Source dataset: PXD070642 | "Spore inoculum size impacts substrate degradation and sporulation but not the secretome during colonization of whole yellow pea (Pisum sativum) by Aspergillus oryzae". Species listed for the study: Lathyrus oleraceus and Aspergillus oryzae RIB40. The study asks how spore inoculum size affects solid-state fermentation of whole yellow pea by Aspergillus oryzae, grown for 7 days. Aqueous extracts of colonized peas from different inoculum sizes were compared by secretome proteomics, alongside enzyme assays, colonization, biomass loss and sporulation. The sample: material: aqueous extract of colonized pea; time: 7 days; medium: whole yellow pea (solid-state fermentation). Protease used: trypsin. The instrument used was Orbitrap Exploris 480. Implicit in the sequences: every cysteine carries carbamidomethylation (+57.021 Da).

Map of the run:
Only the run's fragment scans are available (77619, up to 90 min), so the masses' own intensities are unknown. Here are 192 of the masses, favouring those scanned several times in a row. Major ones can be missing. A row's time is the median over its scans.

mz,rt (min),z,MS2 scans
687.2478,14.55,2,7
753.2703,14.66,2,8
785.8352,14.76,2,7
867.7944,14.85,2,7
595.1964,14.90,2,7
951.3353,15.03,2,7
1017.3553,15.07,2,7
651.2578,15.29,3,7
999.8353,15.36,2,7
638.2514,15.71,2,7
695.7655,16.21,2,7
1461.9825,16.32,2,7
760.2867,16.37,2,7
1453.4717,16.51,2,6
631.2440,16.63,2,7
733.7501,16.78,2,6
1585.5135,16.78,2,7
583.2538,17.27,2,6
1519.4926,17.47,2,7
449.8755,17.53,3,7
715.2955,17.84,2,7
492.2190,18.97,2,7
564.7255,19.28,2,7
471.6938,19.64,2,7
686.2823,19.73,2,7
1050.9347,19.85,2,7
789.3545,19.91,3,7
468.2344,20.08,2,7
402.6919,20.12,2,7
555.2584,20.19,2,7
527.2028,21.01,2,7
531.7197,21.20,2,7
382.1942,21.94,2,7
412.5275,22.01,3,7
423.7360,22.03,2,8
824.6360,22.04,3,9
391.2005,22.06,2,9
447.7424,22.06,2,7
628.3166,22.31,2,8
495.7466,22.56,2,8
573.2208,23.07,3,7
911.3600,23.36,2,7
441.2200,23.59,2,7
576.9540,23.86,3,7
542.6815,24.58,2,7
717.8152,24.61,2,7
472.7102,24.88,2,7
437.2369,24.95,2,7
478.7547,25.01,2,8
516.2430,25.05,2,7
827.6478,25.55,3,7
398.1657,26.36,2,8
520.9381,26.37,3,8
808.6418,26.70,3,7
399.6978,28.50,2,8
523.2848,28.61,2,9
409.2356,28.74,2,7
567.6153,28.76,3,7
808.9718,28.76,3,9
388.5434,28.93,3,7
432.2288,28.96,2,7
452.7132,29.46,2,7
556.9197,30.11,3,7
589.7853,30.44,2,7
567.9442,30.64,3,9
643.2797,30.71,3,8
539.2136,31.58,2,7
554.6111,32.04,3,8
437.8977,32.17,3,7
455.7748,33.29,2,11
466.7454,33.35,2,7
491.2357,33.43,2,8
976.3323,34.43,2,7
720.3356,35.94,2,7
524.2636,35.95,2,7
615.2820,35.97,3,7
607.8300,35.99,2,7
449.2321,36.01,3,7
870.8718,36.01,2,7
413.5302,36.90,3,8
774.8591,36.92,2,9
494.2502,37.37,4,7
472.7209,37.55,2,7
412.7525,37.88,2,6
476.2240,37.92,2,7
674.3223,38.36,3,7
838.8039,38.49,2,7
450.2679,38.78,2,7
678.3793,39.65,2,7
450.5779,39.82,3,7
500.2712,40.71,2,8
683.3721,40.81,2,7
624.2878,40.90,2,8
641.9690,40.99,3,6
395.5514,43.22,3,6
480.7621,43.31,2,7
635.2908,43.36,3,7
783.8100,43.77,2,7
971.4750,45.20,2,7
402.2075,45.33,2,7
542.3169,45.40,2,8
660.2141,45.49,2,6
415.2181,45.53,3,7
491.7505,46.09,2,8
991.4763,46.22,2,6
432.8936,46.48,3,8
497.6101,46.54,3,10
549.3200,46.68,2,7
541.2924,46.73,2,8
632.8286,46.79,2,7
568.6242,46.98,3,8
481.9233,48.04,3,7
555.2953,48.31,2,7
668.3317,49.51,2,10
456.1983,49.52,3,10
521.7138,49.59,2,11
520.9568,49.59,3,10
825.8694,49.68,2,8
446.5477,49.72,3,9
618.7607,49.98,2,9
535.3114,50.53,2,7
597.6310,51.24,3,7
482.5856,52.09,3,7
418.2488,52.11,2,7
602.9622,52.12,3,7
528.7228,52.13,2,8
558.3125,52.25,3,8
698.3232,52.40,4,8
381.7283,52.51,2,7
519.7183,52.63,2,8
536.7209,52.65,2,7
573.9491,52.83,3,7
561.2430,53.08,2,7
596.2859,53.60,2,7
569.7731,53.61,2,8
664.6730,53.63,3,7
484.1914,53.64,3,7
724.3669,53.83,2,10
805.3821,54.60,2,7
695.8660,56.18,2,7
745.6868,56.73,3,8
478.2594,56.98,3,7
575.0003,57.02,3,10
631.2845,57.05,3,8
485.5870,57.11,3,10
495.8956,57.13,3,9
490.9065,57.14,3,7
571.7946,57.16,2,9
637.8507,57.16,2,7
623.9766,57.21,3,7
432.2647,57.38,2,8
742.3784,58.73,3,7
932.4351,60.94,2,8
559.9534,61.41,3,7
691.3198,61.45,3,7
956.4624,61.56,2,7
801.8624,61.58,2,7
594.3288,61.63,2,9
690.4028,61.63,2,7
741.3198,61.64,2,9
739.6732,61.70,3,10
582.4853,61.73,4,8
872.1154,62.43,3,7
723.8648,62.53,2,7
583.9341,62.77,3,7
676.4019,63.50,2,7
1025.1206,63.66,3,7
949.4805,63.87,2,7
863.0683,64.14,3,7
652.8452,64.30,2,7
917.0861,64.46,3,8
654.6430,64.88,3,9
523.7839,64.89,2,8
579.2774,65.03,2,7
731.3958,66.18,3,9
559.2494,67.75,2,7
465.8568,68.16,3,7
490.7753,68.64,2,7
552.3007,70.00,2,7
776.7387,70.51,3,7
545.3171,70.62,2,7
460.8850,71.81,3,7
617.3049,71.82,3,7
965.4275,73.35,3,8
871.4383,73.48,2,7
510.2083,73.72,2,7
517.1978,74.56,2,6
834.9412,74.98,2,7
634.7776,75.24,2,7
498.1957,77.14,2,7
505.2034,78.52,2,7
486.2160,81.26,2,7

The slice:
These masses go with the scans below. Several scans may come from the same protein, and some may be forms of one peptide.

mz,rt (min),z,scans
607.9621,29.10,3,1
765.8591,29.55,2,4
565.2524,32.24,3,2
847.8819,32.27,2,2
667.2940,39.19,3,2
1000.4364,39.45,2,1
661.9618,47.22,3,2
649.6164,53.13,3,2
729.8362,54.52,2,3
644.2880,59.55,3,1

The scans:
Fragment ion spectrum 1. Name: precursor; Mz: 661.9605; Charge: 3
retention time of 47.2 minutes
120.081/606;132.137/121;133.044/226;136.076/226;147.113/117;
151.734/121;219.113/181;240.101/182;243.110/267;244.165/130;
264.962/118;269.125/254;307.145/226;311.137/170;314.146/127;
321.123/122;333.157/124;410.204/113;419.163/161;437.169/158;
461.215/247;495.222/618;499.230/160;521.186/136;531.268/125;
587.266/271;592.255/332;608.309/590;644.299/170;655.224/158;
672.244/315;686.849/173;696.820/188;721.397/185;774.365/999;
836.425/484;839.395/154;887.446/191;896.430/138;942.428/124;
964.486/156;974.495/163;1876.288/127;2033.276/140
Candidate sequences:
#1 FANQMPNGCQDLISTCK: 99%
Fragment assignments: imm(F) (120.081), imm(C(cam)) (133.044), y1 (147.113), b2 (219.113), internal NQ (243.110), internal PNG (269.125), y2 (307.145), internal ANQ (314.146), b3 (333.157), y7-NH3²⁺ (410.204), b4 (461.215), y4 (495.222), b5 (592.255), y5 (608.309), internal PNGCQD (672.244), y12²⁺ (696.820), y6 (721.397), y7 (836.425), y8 (964.486)
Probable second peptide in the scan: FSDSIGWANNGR [z=2] - b4 (437.169), y5 (531.268), y7 (774.365), y8 (887.446)

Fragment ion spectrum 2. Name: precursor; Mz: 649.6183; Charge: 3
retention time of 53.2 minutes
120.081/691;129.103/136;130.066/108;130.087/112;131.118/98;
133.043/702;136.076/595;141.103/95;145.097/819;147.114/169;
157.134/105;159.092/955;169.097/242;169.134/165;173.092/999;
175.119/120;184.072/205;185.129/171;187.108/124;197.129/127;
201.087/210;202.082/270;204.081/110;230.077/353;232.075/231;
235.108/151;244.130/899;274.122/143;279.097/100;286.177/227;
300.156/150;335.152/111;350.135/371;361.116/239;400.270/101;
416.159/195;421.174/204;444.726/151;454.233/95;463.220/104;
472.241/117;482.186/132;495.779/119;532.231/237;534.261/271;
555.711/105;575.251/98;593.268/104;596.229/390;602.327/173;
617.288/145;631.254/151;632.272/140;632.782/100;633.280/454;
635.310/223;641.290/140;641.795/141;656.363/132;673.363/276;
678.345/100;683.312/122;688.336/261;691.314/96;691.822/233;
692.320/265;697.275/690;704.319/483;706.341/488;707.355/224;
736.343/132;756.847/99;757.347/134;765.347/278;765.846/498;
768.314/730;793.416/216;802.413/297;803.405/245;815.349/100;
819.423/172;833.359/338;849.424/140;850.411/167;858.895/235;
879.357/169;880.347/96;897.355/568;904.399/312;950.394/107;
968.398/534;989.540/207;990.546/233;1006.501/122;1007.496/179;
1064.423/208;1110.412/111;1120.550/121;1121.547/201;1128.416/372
Candidate sequences:
#1 TALADYALCAEATNM(+15.99)CR: 99%
Fragment assignments: imm(C(cam)) (133.043), imm(Y) (136.076), a2 (145.097), b2 (173.092), y1 (175.119), b3 (286.177), internal LAD (300.156), y2 (335.152), internal ADY (350.135), internal CAE (361.116), internal ADYA (421.174), b5-H2O (454.233), internal LADY (463.220), b5 (472.241), y3 (482.186), y4-CH4SO (532.231), y9-H2O²⁺ (555.711), y4 (596.229), b6-H2O (617.288), y5-CH4SO (633.280), b6 (635.310), a7 (678.345), b7-H2O (688.336), y5 (697.275), y6-CH4SO (704.319), b7 (706.341), y6 (768.314), b8 (819.423), y7-CH4SO (833.359), y7 (897.355), y8-CH4SO (904.399), y8 (968.398), y9-CH4SO (1064.423), y9-H2O (1110.412), y9 (1128.416)
Probable second peptide in the scan: NDWFTCNGFEASDRPK [z=3] - y1 (147.114), b2 (230.077), y3 (400.270), b3 (416.159), y5 (602.327), y6 (673.363), y9 (1006.501)

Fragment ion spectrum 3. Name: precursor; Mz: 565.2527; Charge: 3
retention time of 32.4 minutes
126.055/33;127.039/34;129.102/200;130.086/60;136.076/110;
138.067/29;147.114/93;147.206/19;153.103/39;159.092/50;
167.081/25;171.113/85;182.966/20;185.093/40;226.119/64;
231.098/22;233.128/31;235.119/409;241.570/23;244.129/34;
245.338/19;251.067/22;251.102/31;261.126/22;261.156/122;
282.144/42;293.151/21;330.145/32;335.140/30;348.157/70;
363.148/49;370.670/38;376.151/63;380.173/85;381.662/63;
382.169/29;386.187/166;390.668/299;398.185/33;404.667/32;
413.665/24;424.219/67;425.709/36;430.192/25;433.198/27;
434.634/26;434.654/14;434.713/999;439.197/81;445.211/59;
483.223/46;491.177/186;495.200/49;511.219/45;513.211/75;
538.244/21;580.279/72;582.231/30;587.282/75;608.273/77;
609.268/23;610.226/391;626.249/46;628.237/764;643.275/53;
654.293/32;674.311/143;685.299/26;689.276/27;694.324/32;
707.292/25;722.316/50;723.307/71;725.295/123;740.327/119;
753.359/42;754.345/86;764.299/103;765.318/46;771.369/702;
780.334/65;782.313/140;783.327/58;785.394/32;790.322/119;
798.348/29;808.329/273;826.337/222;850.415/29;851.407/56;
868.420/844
Candidate sequences:
#1 HPYDDPTPPSYYNK: 99%
Fragment assignments: y1-H2O (129.102), y1-NH3 (130.086), imm(Y) (136.076), y1 (147.114), internal PS-H2O (167.081), internal PS (185.093), b2 (235.119), y2-NH3 (244.129), internal SY (251.102), y2 (261.156), internal PPS (282.144), internal PSY-H2O (330.145), internal PSY (348.157), b6²⁺ (363.148), internal PYD (376.151), b3-H2O (380.173), y6²⁺ (386.187), b3 (398.185), b7-H2O²⁺ (404.667), y3 (424.219), y7-H2O²⁺ (425.709), y7²⁺ (434.713), internal PPSY (445.211), internal PYDD (491.177), b4-H2O (495.200), internal PSYY (511.219), b4 (513.211), y4 (587.282), internal PPSYY (608.273), b5-H2O (610.226), b5 (628.237), y5 (674.311), internal PYDDPT (689.276), internal PPSYYN (722.316), b6 (725.295), y6-H2O (753.359), y6-NH3 (754.345), b13-H2O²⁺ (765.318), y6 (771.369), a7 (798.348), b7-H2O (808.329), b7 (826.337), y7-H2O (850.415), y7 (868.420)

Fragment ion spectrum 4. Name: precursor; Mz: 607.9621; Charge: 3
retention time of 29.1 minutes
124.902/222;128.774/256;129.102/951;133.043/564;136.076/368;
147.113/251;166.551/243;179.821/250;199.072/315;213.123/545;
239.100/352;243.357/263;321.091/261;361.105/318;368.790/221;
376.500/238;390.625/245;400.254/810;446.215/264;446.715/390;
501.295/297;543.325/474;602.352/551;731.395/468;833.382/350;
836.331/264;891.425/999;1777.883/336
Candidate sequences:
#1 YKEPGAEGVCETTPGVK: 90%
Fragment assignments: y1-H2O (129.102), imm(C(cam)) (133.043), imm(Y) (136.076), y1 (147.113), y4 (400.254), y8²⁺ (446.215), y6 (602.352), y7 (731.395), y8 (891.425)

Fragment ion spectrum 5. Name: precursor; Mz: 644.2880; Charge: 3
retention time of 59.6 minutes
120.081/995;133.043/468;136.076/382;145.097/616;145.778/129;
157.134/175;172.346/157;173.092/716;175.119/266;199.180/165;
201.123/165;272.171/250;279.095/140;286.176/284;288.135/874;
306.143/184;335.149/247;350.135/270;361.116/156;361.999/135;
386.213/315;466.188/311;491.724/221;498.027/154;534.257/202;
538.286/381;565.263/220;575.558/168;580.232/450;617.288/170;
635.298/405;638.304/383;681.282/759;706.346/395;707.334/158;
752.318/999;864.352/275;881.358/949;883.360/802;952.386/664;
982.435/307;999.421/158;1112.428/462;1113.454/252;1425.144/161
Compared with scan 2, the neutral mass is about 15.99 Da lighter. Shared peaks include scan 2's b2, b3, b6, b7, y1 and y2. Shifted by that mass: that scan's y3 to 466.188, y4 to 580.232, y5 to 681.282, y6 to 752.318, y7 to 881.358.
Candidate sequences:
#1 TALADYALCAEATNMCR: 99%
Fragment assignments: imm(C(cam)) (133.043), imm(Y) (136.076), a2 (145.097), b2 (173.092), y1 (175.119), b3 (286.176), y2 (335.149), internal ADY (350.135), internal CAE (361.116), y3 (466.188), y4 (580.232), b6-H2O (617.288), b6 (635.298), y5 (681.282), b7 (706.346), y6 (752.318), y7 (881.358), y8 (952.386), y9 (1112.428)

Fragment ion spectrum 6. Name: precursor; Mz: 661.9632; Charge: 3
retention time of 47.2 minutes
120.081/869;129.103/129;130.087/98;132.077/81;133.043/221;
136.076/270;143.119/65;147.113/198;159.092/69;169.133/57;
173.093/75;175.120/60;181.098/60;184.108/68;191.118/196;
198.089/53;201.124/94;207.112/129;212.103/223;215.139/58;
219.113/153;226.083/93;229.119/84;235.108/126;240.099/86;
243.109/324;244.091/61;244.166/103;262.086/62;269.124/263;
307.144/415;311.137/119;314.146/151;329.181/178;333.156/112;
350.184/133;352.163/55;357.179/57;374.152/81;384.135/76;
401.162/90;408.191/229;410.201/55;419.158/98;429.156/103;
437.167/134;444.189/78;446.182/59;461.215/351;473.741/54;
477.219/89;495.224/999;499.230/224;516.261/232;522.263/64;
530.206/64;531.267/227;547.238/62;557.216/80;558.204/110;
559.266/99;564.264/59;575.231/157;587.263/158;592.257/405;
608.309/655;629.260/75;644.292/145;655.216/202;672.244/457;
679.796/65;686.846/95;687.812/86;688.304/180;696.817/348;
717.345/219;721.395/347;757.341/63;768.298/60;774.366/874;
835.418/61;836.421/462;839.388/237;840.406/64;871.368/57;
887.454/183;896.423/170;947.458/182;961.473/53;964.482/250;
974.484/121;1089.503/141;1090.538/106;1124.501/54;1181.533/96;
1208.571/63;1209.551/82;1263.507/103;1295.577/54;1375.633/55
The same precursor as scan 1 and at about the same time. Shared peaks include that scan's y1, y2, y4, y5, y6, y7, y8 and y12²⁺.
Candidate sequences:
#1 FANQMPNGCQDLISTCK: 99%
Fragment assignments: imm(F) (120.081), y1-H2O (129.103), y1-NH3 (130.087), imm(C(cam)) (133.043), y1 (147.113), internal PN-CO (184.108), a2 (191.118), internal IS (201.124), internal PN (212.103), b2 (219.113), internal DL (229.119), internal NQ (243.109), internal QD (244.091), internal TC (262.086), internal PNG (269.124), y2 (307.144), internal ANQ (314.146), b3 (333.156), internal QDL (357.179), internal NQM (374.152), y3 (408.191), y7-NH3²⁺ (410.201), internal PNGC (429.156), b4-NH3 (444.189), b4 (461.215), y8-H2O²⁺ (473.741), y4-H2O (477.219), y4 (495.224), internal PNGCQ (557.216), a5 (564.264), b5-NH3 (575.231), b5 (592.257), y5 (608.309), internal PNGCQD (672.244), y12-H2O²⁺ (687.812), y12-NH3²⁺ (688.304), y12²⁺ (696.817), y6 (721.395), y7 (836.421), y8-NH3 (947.458), y8 (964.482), y9 (1124.501), y10 (1181.533), y11 (1295.577)
Probable second peptide in the scan: FSDSIGWANNGR [z=2] - y1 (175.120), b2 (235.108), b4 (437.167), y5 (531.267), y6 (717.345), y7 (774.366), y8 (887.454), y9 (974.484), y10 (1089.503)

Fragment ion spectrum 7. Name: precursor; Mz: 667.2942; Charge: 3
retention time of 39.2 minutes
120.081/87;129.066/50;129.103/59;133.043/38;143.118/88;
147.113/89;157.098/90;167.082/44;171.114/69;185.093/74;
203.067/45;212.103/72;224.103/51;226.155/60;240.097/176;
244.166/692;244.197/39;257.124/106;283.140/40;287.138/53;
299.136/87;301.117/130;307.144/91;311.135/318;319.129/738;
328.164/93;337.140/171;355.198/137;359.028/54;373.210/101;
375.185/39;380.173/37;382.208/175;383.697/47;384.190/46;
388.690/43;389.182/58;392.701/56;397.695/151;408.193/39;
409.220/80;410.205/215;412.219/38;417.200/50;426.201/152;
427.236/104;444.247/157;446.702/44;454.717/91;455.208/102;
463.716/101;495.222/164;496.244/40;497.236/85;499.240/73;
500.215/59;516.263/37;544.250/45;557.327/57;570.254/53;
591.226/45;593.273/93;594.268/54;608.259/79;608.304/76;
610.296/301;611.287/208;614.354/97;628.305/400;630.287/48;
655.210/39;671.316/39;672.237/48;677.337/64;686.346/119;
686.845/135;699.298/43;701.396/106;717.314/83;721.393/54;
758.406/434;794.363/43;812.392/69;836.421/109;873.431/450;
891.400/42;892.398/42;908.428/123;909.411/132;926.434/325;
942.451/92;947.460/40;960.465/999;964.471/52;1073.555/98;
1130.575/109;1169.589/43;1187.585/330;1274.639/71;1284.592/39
Against scan 6, the neutral mass is about 15.99 Da heavier. Recurring here: scan 6's y1, y2, y3, y4, y5, y6, y7 and y8. Shifted by that mass: that scan's b5 to 608.259.
Candidate sequences:
#1 FANQM(+15.99)PNGCQDLISTCK: 90%
Fragment assignments: imm(F) (120.081), y1-H2O (129.103), imm(C(cam)) (133.043), y1 (147.113), y2 (307.144), y3 (408.193), y7-NH3²⁺ (410.205), y4 (495.222), b5-CH4SO (544.250), b5-NH3 (591.226), b5 (608.259), y5 (608.304), y6 (721.393), y7 (836.421), y15²⁺ (891.400), y8-NH3 (947.460), y8 (964.471)
Probable second peptide in the scan: QQAVSNPSGGLSDGSGLAEPK [z=3] - y2 (244.166), b2 (257.124), b3 (328.164), y3 (373.210), y4 (444.247), y5 (557.327), y6 (614.354), b6 (628.305), y8 (758.406), b8 (812.392), y9 (873.431), b10 (926.434), y10 (960.465), y11 (1073.555), y12 (1130.575)

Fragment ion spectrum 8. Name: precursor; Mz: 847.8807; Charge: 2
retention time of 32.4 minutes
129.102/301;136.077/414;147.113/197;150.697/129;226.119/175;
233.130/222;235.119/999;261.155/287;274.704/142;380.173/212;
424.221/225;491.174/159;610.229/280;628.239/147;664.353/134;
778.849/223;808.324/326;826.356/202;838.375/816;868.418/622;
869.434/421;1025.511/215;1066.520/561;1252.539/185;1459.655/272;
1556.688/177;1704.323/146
Candidate sequences:
#1 HPYDDPTPPSYYNK as its M+1 isotope: 99%
Fragment assignments: y1-H2O (129.102), imm(Y) (136.077), y1 (147.113), b2 (235.119), y2 (261.155), b3-H2O (380.173), y3 (424.221), internal PYDD (491.174), b5-H2O (610.229), b5 (628.239), y13²⁺ (778.849), b7-H2O (808.324), p-H2O²⁺ (838.375), y7 (868.418), y9 (1066.520), b11-H2O (1252.539), y13 (1556.688)

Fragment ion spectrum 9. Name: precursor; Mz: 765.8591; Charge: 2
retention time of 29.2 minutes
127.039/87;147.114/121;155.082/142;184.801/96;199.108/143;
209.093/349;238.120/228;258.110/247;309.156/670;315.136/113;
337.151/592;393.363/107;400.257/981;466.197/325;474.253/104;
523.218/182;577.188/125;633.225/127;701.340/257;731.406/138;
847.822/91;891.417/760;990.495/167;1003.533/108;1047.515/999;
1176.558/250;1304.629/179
Compared with scan 4, this peptide measures about 291.16 Da lighter. Shared peaks include that scan's y1, y4, y7 and y8.
Candidate sequences:
#1 EPGAEGVCETTPGVK: 99%
Fragment assignments: y1 (147.114), internal PG (155.082), a2 (199.108), b2-H2O (209.093), internal GAE (258.110), b4-H2O (337.151), y4 (400.257), b5-H2O (466.197), b6-H2O (523.218), y14²⁺ (701.340), y7 (731.406), y8 (891.417), y9 (990.495), y10 (1047.515), y11 (1176.558), y13 (1304.629)

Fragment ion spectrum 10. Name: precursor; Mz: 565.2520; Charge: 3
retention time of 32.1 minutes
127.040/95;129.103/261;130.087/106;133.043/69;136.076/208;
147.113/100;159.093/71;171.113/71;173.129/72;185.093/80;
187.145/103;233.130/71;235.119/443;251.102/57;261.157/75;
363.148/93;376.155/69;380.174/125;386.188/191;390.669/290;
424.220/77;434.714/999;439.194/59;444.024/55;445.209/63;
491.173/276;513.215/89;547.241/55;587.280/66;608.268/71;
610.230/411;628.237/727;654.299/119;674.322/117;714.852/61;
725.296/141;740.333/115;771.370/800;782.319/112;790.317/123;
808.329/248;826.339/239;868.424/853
Same precursor as scan 3 and at about the same time. The peaks in common include scan 3's y2, y3, y4, y5, y6, y6²⁺, y7 and y7²⁺.
Candidate sequences:
#1 HPYDDPTPPSYYNK: 99%
Fragment assignments: y1-H2O (129.103), y1-NH3 (130.087), imm(Y) (136.076), y1 (147.113), internal PS (185.093), b2 (235.119), internal SY (251.102), y2 (261.157), b6²⁺ (363.148), b3-H2O (380.174), y6²⁺ (386.188), y3 (424.220), y7²⁺ (434.714), internal PPSY (445.209), b4 (513.215), y4 (587.280), b5-H2O (610.230), b5 (628.237), y5 (674.322), b6 (725.296), y6 (771.370), b7-H2O (808.329), b7 (826.339), y7 (868.424)

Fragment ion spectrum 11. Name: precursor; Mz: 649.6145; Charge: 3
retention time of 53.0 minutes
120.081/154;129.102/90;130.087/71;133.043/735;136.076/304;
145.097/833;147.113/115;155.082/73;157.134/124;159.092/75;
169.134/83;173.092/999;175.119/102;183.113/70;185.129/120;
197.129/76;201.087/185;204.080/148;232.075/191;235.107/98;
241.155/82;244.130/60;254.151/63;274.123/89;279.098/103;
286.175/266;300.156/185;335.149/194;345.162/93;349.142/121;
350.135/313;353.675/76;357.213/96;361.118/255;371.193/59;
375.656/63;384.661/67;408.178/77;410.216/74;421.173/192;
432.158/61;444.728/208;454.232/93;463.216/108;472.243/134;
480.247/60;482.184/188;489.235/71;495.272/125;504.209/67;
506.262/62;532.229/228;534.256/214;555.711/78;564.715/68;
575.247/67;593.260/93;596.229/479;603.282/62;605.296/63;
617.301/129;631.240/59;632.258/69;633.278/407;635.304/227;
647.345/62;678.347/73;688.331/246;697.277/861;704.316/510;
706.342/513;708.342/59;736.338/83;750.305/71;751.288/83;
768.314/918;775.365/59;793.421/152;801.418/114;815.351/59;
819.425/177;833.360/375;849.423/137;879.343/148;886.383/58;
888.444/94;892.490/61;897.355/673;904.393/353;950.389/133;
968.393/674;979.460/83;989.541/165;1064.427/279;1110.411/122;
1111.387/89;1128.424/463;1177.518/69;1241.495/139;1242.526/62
The same precursor as scan 2 and at about the same time. The peaks in common include scan 2's y2, y3, y4, y5, y6, y7, y8 and y9.
Candidate sequences:
#1 TALADYALCAEATNM(+15.99)CR: 99%
Fragment assignments: imm(C(cam)) (133.043), imm(Y) (136.076), a2 (145.097), b2-H2O (155.082), internal AL-CO (157.134), b2 (173.092), y1 (175.119), internal AL (185.129), internal AE (201.087), internal CA-CO (204.080), internal CA (232.075), internal YA (235.107), internal LC (274.123), internal DY (279.098), b3 (286.175), internal LAD (300.156), y2 (335.149), internal ALC (345.162), y5²⁺ (349.142), internal ADY (350.135), b4 (357.213), internal CAE (361.118), internal ALAD (371.193), y6-H2O²⁺ (375.656), y6²⁺ (384.661), internal ADYA (421.173), internal CAEA (432.158), b5-H2O (454.232), internal LADY (463.216), b5 (472.243), y3 (482.184), y4-CH4SO (532.229), y9-H2O²⁺ (555.711), y9²⁺ (564.715), y4 (596.229), y5-CH4SO (633.278), b6 (635.304), a7 (678.347), b7-H2O (688.331), y5 (697.277), y6-CH4SO (704.316), b7 (706.342), y6-H2O (750.305), y6-NH3 (751.288), y6 (768.314), b8-H2O (801.418), b8 (819.425), y7-CH4SO (833.360), y7-H2O (879.343), y7 (897.355), y8-CH4SO (904.393), y8-H2O (950.389), y8 (968.393), b9 (979.460), y9-CH4SO (1064.427), y9-H2O (1110.411), y9-NH3 (1111.387), y9 (1128.424), y10-CH4SO (1177.518)

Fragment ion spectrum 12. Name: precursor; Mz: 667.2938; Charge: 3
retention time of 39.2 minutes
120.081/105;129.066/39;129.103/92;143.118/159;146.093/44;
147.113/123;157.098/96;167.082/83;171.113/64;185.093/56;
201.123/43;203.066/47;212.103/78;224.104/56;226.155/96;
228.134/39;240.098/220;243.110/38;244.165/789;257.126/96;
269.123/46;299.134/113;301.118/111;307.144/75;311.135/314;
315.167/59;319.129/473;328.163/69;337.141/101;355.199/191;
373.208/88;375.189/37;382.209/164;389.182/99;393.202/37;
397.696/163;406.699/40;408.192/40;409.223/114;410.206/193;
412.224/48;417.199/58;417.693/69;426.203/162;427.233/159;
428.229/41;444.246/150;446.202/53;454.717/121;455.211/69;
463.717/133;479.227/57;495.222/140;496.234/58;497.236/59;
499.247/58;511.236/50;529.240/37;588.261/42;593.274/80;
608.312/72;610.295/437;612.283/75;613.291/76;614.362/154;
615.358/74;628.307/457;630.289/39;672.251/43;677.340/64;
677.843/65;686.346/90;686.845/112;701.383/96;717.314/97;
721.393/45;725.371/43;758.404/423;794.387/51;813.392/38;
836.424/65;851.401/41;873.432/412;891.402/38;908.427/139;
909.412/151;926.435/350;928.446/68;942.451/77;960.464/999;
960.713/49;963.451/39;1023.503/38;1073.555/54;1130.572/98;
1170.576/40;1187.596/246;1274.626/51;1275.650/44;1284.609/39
The same precursor as scan 7 and at about the same time. Shared peaks include scan 7's y1, y2, y3, y4, y5, y6 and y7.
Candidate sequences:
#1 FANQM(+15.99)PNGCQDLISTCK: 90%
Fragment assignments: imm(F) (120.081), y1-H2O (129.103), y1 (147.113), y2 (307.144), y3 (408.192), y7-NH3²⁺ (410.206), y4 (495.222), y5 (608.312), y6 (721.393), y7 (836.424)

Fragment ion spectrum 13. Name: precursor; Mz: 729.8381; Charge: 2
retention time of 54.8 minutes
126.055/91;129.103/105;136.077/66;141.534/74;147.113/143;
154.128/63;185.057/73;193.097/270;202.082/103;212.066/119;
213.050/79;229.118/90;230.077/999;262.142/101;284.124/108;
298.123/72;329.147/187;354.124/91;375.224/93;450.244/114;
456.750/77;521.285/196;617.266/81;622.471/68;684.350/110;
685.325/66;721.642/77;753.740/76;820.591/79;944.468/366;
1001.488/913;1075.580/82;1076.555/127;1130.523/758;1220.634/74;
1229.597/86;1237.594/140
Candidate sequences:
#1 DNVEGPYYAFAGR: 99%
Fragment assignments: imm(Y) (136.077), a2 (202.082), b2-H2O (212.066), b2-NH3 (213.050), internal VE (229.118), b2 (230.077), internal EGP (284.124), b3 (329.147), y4 (450.244), y5 (521.285), y6 (684.350), y8 (944.468), y9 (1001.488), y10 (1130.523), y11 (1229.597)

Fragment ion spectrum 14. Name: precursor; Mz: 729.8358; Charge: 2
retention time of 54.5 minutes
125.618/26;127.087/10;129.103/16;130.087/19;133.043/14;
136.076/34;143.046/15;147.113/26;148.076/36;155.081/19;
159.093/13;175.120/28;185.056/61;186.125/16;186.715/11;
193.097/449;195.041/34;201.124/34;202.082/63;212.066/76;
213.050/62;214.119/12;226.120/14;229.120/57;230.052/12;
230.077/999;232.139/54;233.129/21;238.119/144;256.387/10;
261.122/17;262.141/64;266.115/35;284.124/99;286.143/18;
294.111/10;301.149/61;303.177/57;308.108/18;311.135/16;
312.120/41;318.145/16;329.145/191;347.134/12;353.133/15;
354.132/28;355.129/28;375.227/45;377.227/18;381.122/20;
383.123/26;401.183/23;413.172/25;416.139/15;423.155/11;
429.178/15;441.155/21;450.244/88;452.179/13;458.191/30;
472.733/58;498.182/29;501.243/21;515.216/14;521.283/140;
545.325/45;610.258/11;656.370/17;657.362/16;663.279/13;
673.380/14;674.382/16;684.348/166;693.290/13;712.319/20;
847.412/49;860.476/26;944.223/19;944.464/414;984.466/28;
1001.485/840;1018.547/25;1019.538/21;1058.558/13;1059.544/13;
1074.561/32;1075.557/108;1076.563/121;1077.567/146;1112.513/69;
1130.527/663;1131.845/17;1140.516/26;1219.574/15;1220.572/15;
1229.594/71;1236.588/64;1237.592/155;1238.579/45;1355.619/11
Same precursor as scan 13 and at about the same time. Shared peaks include that scan's b3, y4, y5, y6, y8, y9, y10 and y11.
Candidate sequences:
#1 DNVEGPYYAFAGR: 99%
Fragment assignments: internal GP-CO (127.087), imm(Y) (136.076), internal GP (155.081), y1 (175.120), internal NV-CO (186.125), internal VE-CO (201.124), a2 (202.082), b2-H2O (212.066), b2-NH3 (213.050), internal NV (214.119), internal VE (229.120), b2 (230.077), y2 (232.139), internal PY-CO (233.129), internal PY (261.122), internal EGP-H2O (266.115), internal EGP (284.124), a3 (301.149), y3 (303.177), b3-H2O (311.135), b3-NH3 (312.120), internal GPY (318.145), b3 (329.145), b4-NH3 (441.155), y4 (450.244), b4 (458.191), y8²⁺ (472.733), b5-NH3 (498.182), y9²⁺ (501.243), b5 (515.216), y5 (521.283), y6 (684.348), y7 (847.412), y8 (944.464), y9-NH3 (984.466), y9 (1001.485), y10-H2O (1112.513), y10 (1130.527), y11 (1229.594)

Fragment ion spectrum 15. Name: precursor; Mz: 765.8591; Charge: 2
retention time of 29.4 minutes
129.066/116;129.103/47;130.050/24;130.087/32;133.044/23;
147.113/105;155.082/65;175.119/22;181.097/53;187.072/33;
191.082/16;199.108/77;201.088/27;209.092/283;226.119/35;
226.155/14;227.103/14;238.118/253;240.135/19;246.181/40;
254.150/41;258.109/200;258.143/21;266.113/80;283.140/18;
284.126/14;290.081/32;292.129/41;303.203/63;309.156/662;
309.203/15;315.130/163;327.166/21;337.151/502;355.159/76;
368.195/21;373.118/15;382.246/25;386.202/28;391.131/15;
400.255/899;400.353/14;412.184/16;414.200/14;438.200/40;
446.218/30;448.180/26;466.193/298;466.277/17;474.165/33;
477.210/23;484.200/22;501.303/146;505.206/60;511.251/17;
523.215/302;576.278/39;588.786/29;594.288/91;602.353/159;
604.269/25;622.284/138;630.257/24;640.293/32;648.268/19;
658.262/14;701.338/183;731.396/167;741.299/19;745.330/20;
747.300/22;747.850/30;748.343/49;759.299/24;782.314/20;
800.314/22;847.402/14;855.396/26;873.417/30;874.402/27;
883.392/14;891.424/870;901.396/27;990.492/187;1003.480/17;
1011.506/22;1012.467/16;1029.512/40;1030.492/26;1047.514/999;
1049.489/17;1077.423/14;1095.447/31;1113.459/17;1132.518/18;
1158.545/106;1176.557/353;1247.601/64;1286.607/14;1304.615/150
Same precursor as scan 9 and at about the same time. Recurring here: scan 9's y4, y7, y8, y9, y10, y11, y13 and y14²⁺.
Candidate sequences:
#1 EPGAEGVCETTPGVK: 99%
Fragment assignments: internal GA (129.066), y1-H2O (129.103), y1-NH3 (130.087), imm(C(cam)) (133.044), y1 (147.113), internal PG (155.082), internal EG (187.072), a2 (199.108), internal AE (201.088), b2-H2O (209.092), internal PGA (226.119), b2 (227.103), y2 (246.181), internal PGV (254.150), internal GAE (258.109), b3-H2O (266.113), b3 (284.126), internal CE (290.081), y3 (303.203), internal GAEG (315.130), a4 (327.166), b4-H2O (337.151), b4 (355.159), internal CET-H2O (373.118), y4-H2O (382.246), internal CET (391.131), y4 (400.255), internal PGAEG (412.184), y8²⁺ (446.218), b5-H2O (466.193), b5 (484.200), y5 (501.303), internal PGAEGV (511.251), b6-H2O (523.215), y11²⁺ (588.786), y6 (602.353), b7-H2O (622.284), b7 (640.293), y14²⁺ (701.338), y7 (731.396), b8-H2O (782.314), y8-H2O (873.417), y8-NH3 (874.402), y8 (891.424), y9 (990.492), y10-H2O (1029.512), y10-NH3 (1030.492), y10 (1047.514), b11-H2O (1113.459), y11-H2O (1158.545), y11 (1176.557), y12 (1247.601), y13-H2O (1286.607), y13 (1304.615)

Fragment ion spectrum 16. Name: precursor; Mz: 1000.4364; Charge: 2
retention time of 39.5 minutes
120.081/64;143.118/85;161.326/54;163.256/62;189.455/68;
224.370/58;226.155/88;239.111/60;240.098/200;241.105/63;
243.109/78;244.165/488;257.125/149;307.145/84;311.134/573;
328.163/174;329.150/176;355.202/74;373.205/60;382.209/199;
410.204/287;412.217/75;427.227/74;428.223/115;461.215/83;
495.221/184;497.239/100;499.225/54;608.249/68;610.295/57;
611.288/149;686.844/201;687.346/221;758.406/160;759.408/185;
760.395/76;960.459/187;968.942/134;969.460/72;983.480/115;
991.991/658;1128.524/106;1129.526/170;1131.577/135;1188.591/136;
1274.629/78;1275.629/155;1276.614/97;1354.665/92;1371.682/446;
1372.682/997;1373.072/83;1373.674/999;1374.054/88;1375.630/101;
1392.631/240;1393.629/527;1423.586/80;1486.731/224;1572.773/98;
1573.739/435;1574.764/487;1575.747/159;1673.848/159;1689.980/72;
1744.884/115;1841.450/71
Same neutral mass as scan 7, at another charge and at about the same time. Shared peaks include scan 7's b5, y2 and y4.
Candidate sequences:
#1 FANQM(+15.99)PNGCQDLISTCK: 50%
Fragment assignments: imm(F) (120.081), y2 (307.145), b4 (461.215), y4 (495.221), b5 (608.249), y12 (1392.631)

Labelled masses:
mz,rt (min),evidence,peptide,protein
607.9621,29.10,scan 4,YKEPGAEGVCETTPGVK,Carboxypeptidase (Q2TZ11)
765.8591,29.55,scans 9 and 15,EPGAEGVCETTPGVK,Carboxypeptidase (Q2TZ11)
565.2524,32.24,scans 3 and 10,HPYDDPTPPSYYNK,Carboxypeptidase (Q2TZ11)
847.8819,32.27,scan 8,HPYDDPTPPSYYNK as its M+1 isotope,Carboxypeptidase (Q2TZ11)
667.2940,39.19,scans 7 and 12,FANQM(+15.99)PNGCQDLISTCK,Carboxypeptidase (Q2TZ11)
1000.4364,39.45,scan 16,FANQM(+15.99)PNGCQDLISTCK (uncertain),"Carboxypeptidase (Q2TZ11), if the peptide is right"
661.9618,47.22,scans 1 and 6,FANQMPNGCQDLISTCK,Carboxypeptidase (Q2TZ11)
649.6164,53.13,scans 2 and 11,TALADYALCAEATNM(+15.99)CR,Carboxypeptidase (Q2TZ11)
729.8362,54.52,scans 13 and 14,DNVEGPYYAFAGR,Carboxypeptidase (Q2TZ11)
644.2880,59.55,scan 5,TALADYALCAEATNMCR,Carboxypeptidase (Q2TZ11)

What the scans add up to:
- Scans 1, 2, 3, 4, 5, 6, 7, 8, 9, 10, 11, 12, 13, 14 and 15: 6 peptides of Carboxypeptidase (AO090103000026, Q2TZ11). These scans cover residues 52-68, 304-320, 325-354 and 361-374 of its 555 residues. Scan 16 may belong here too.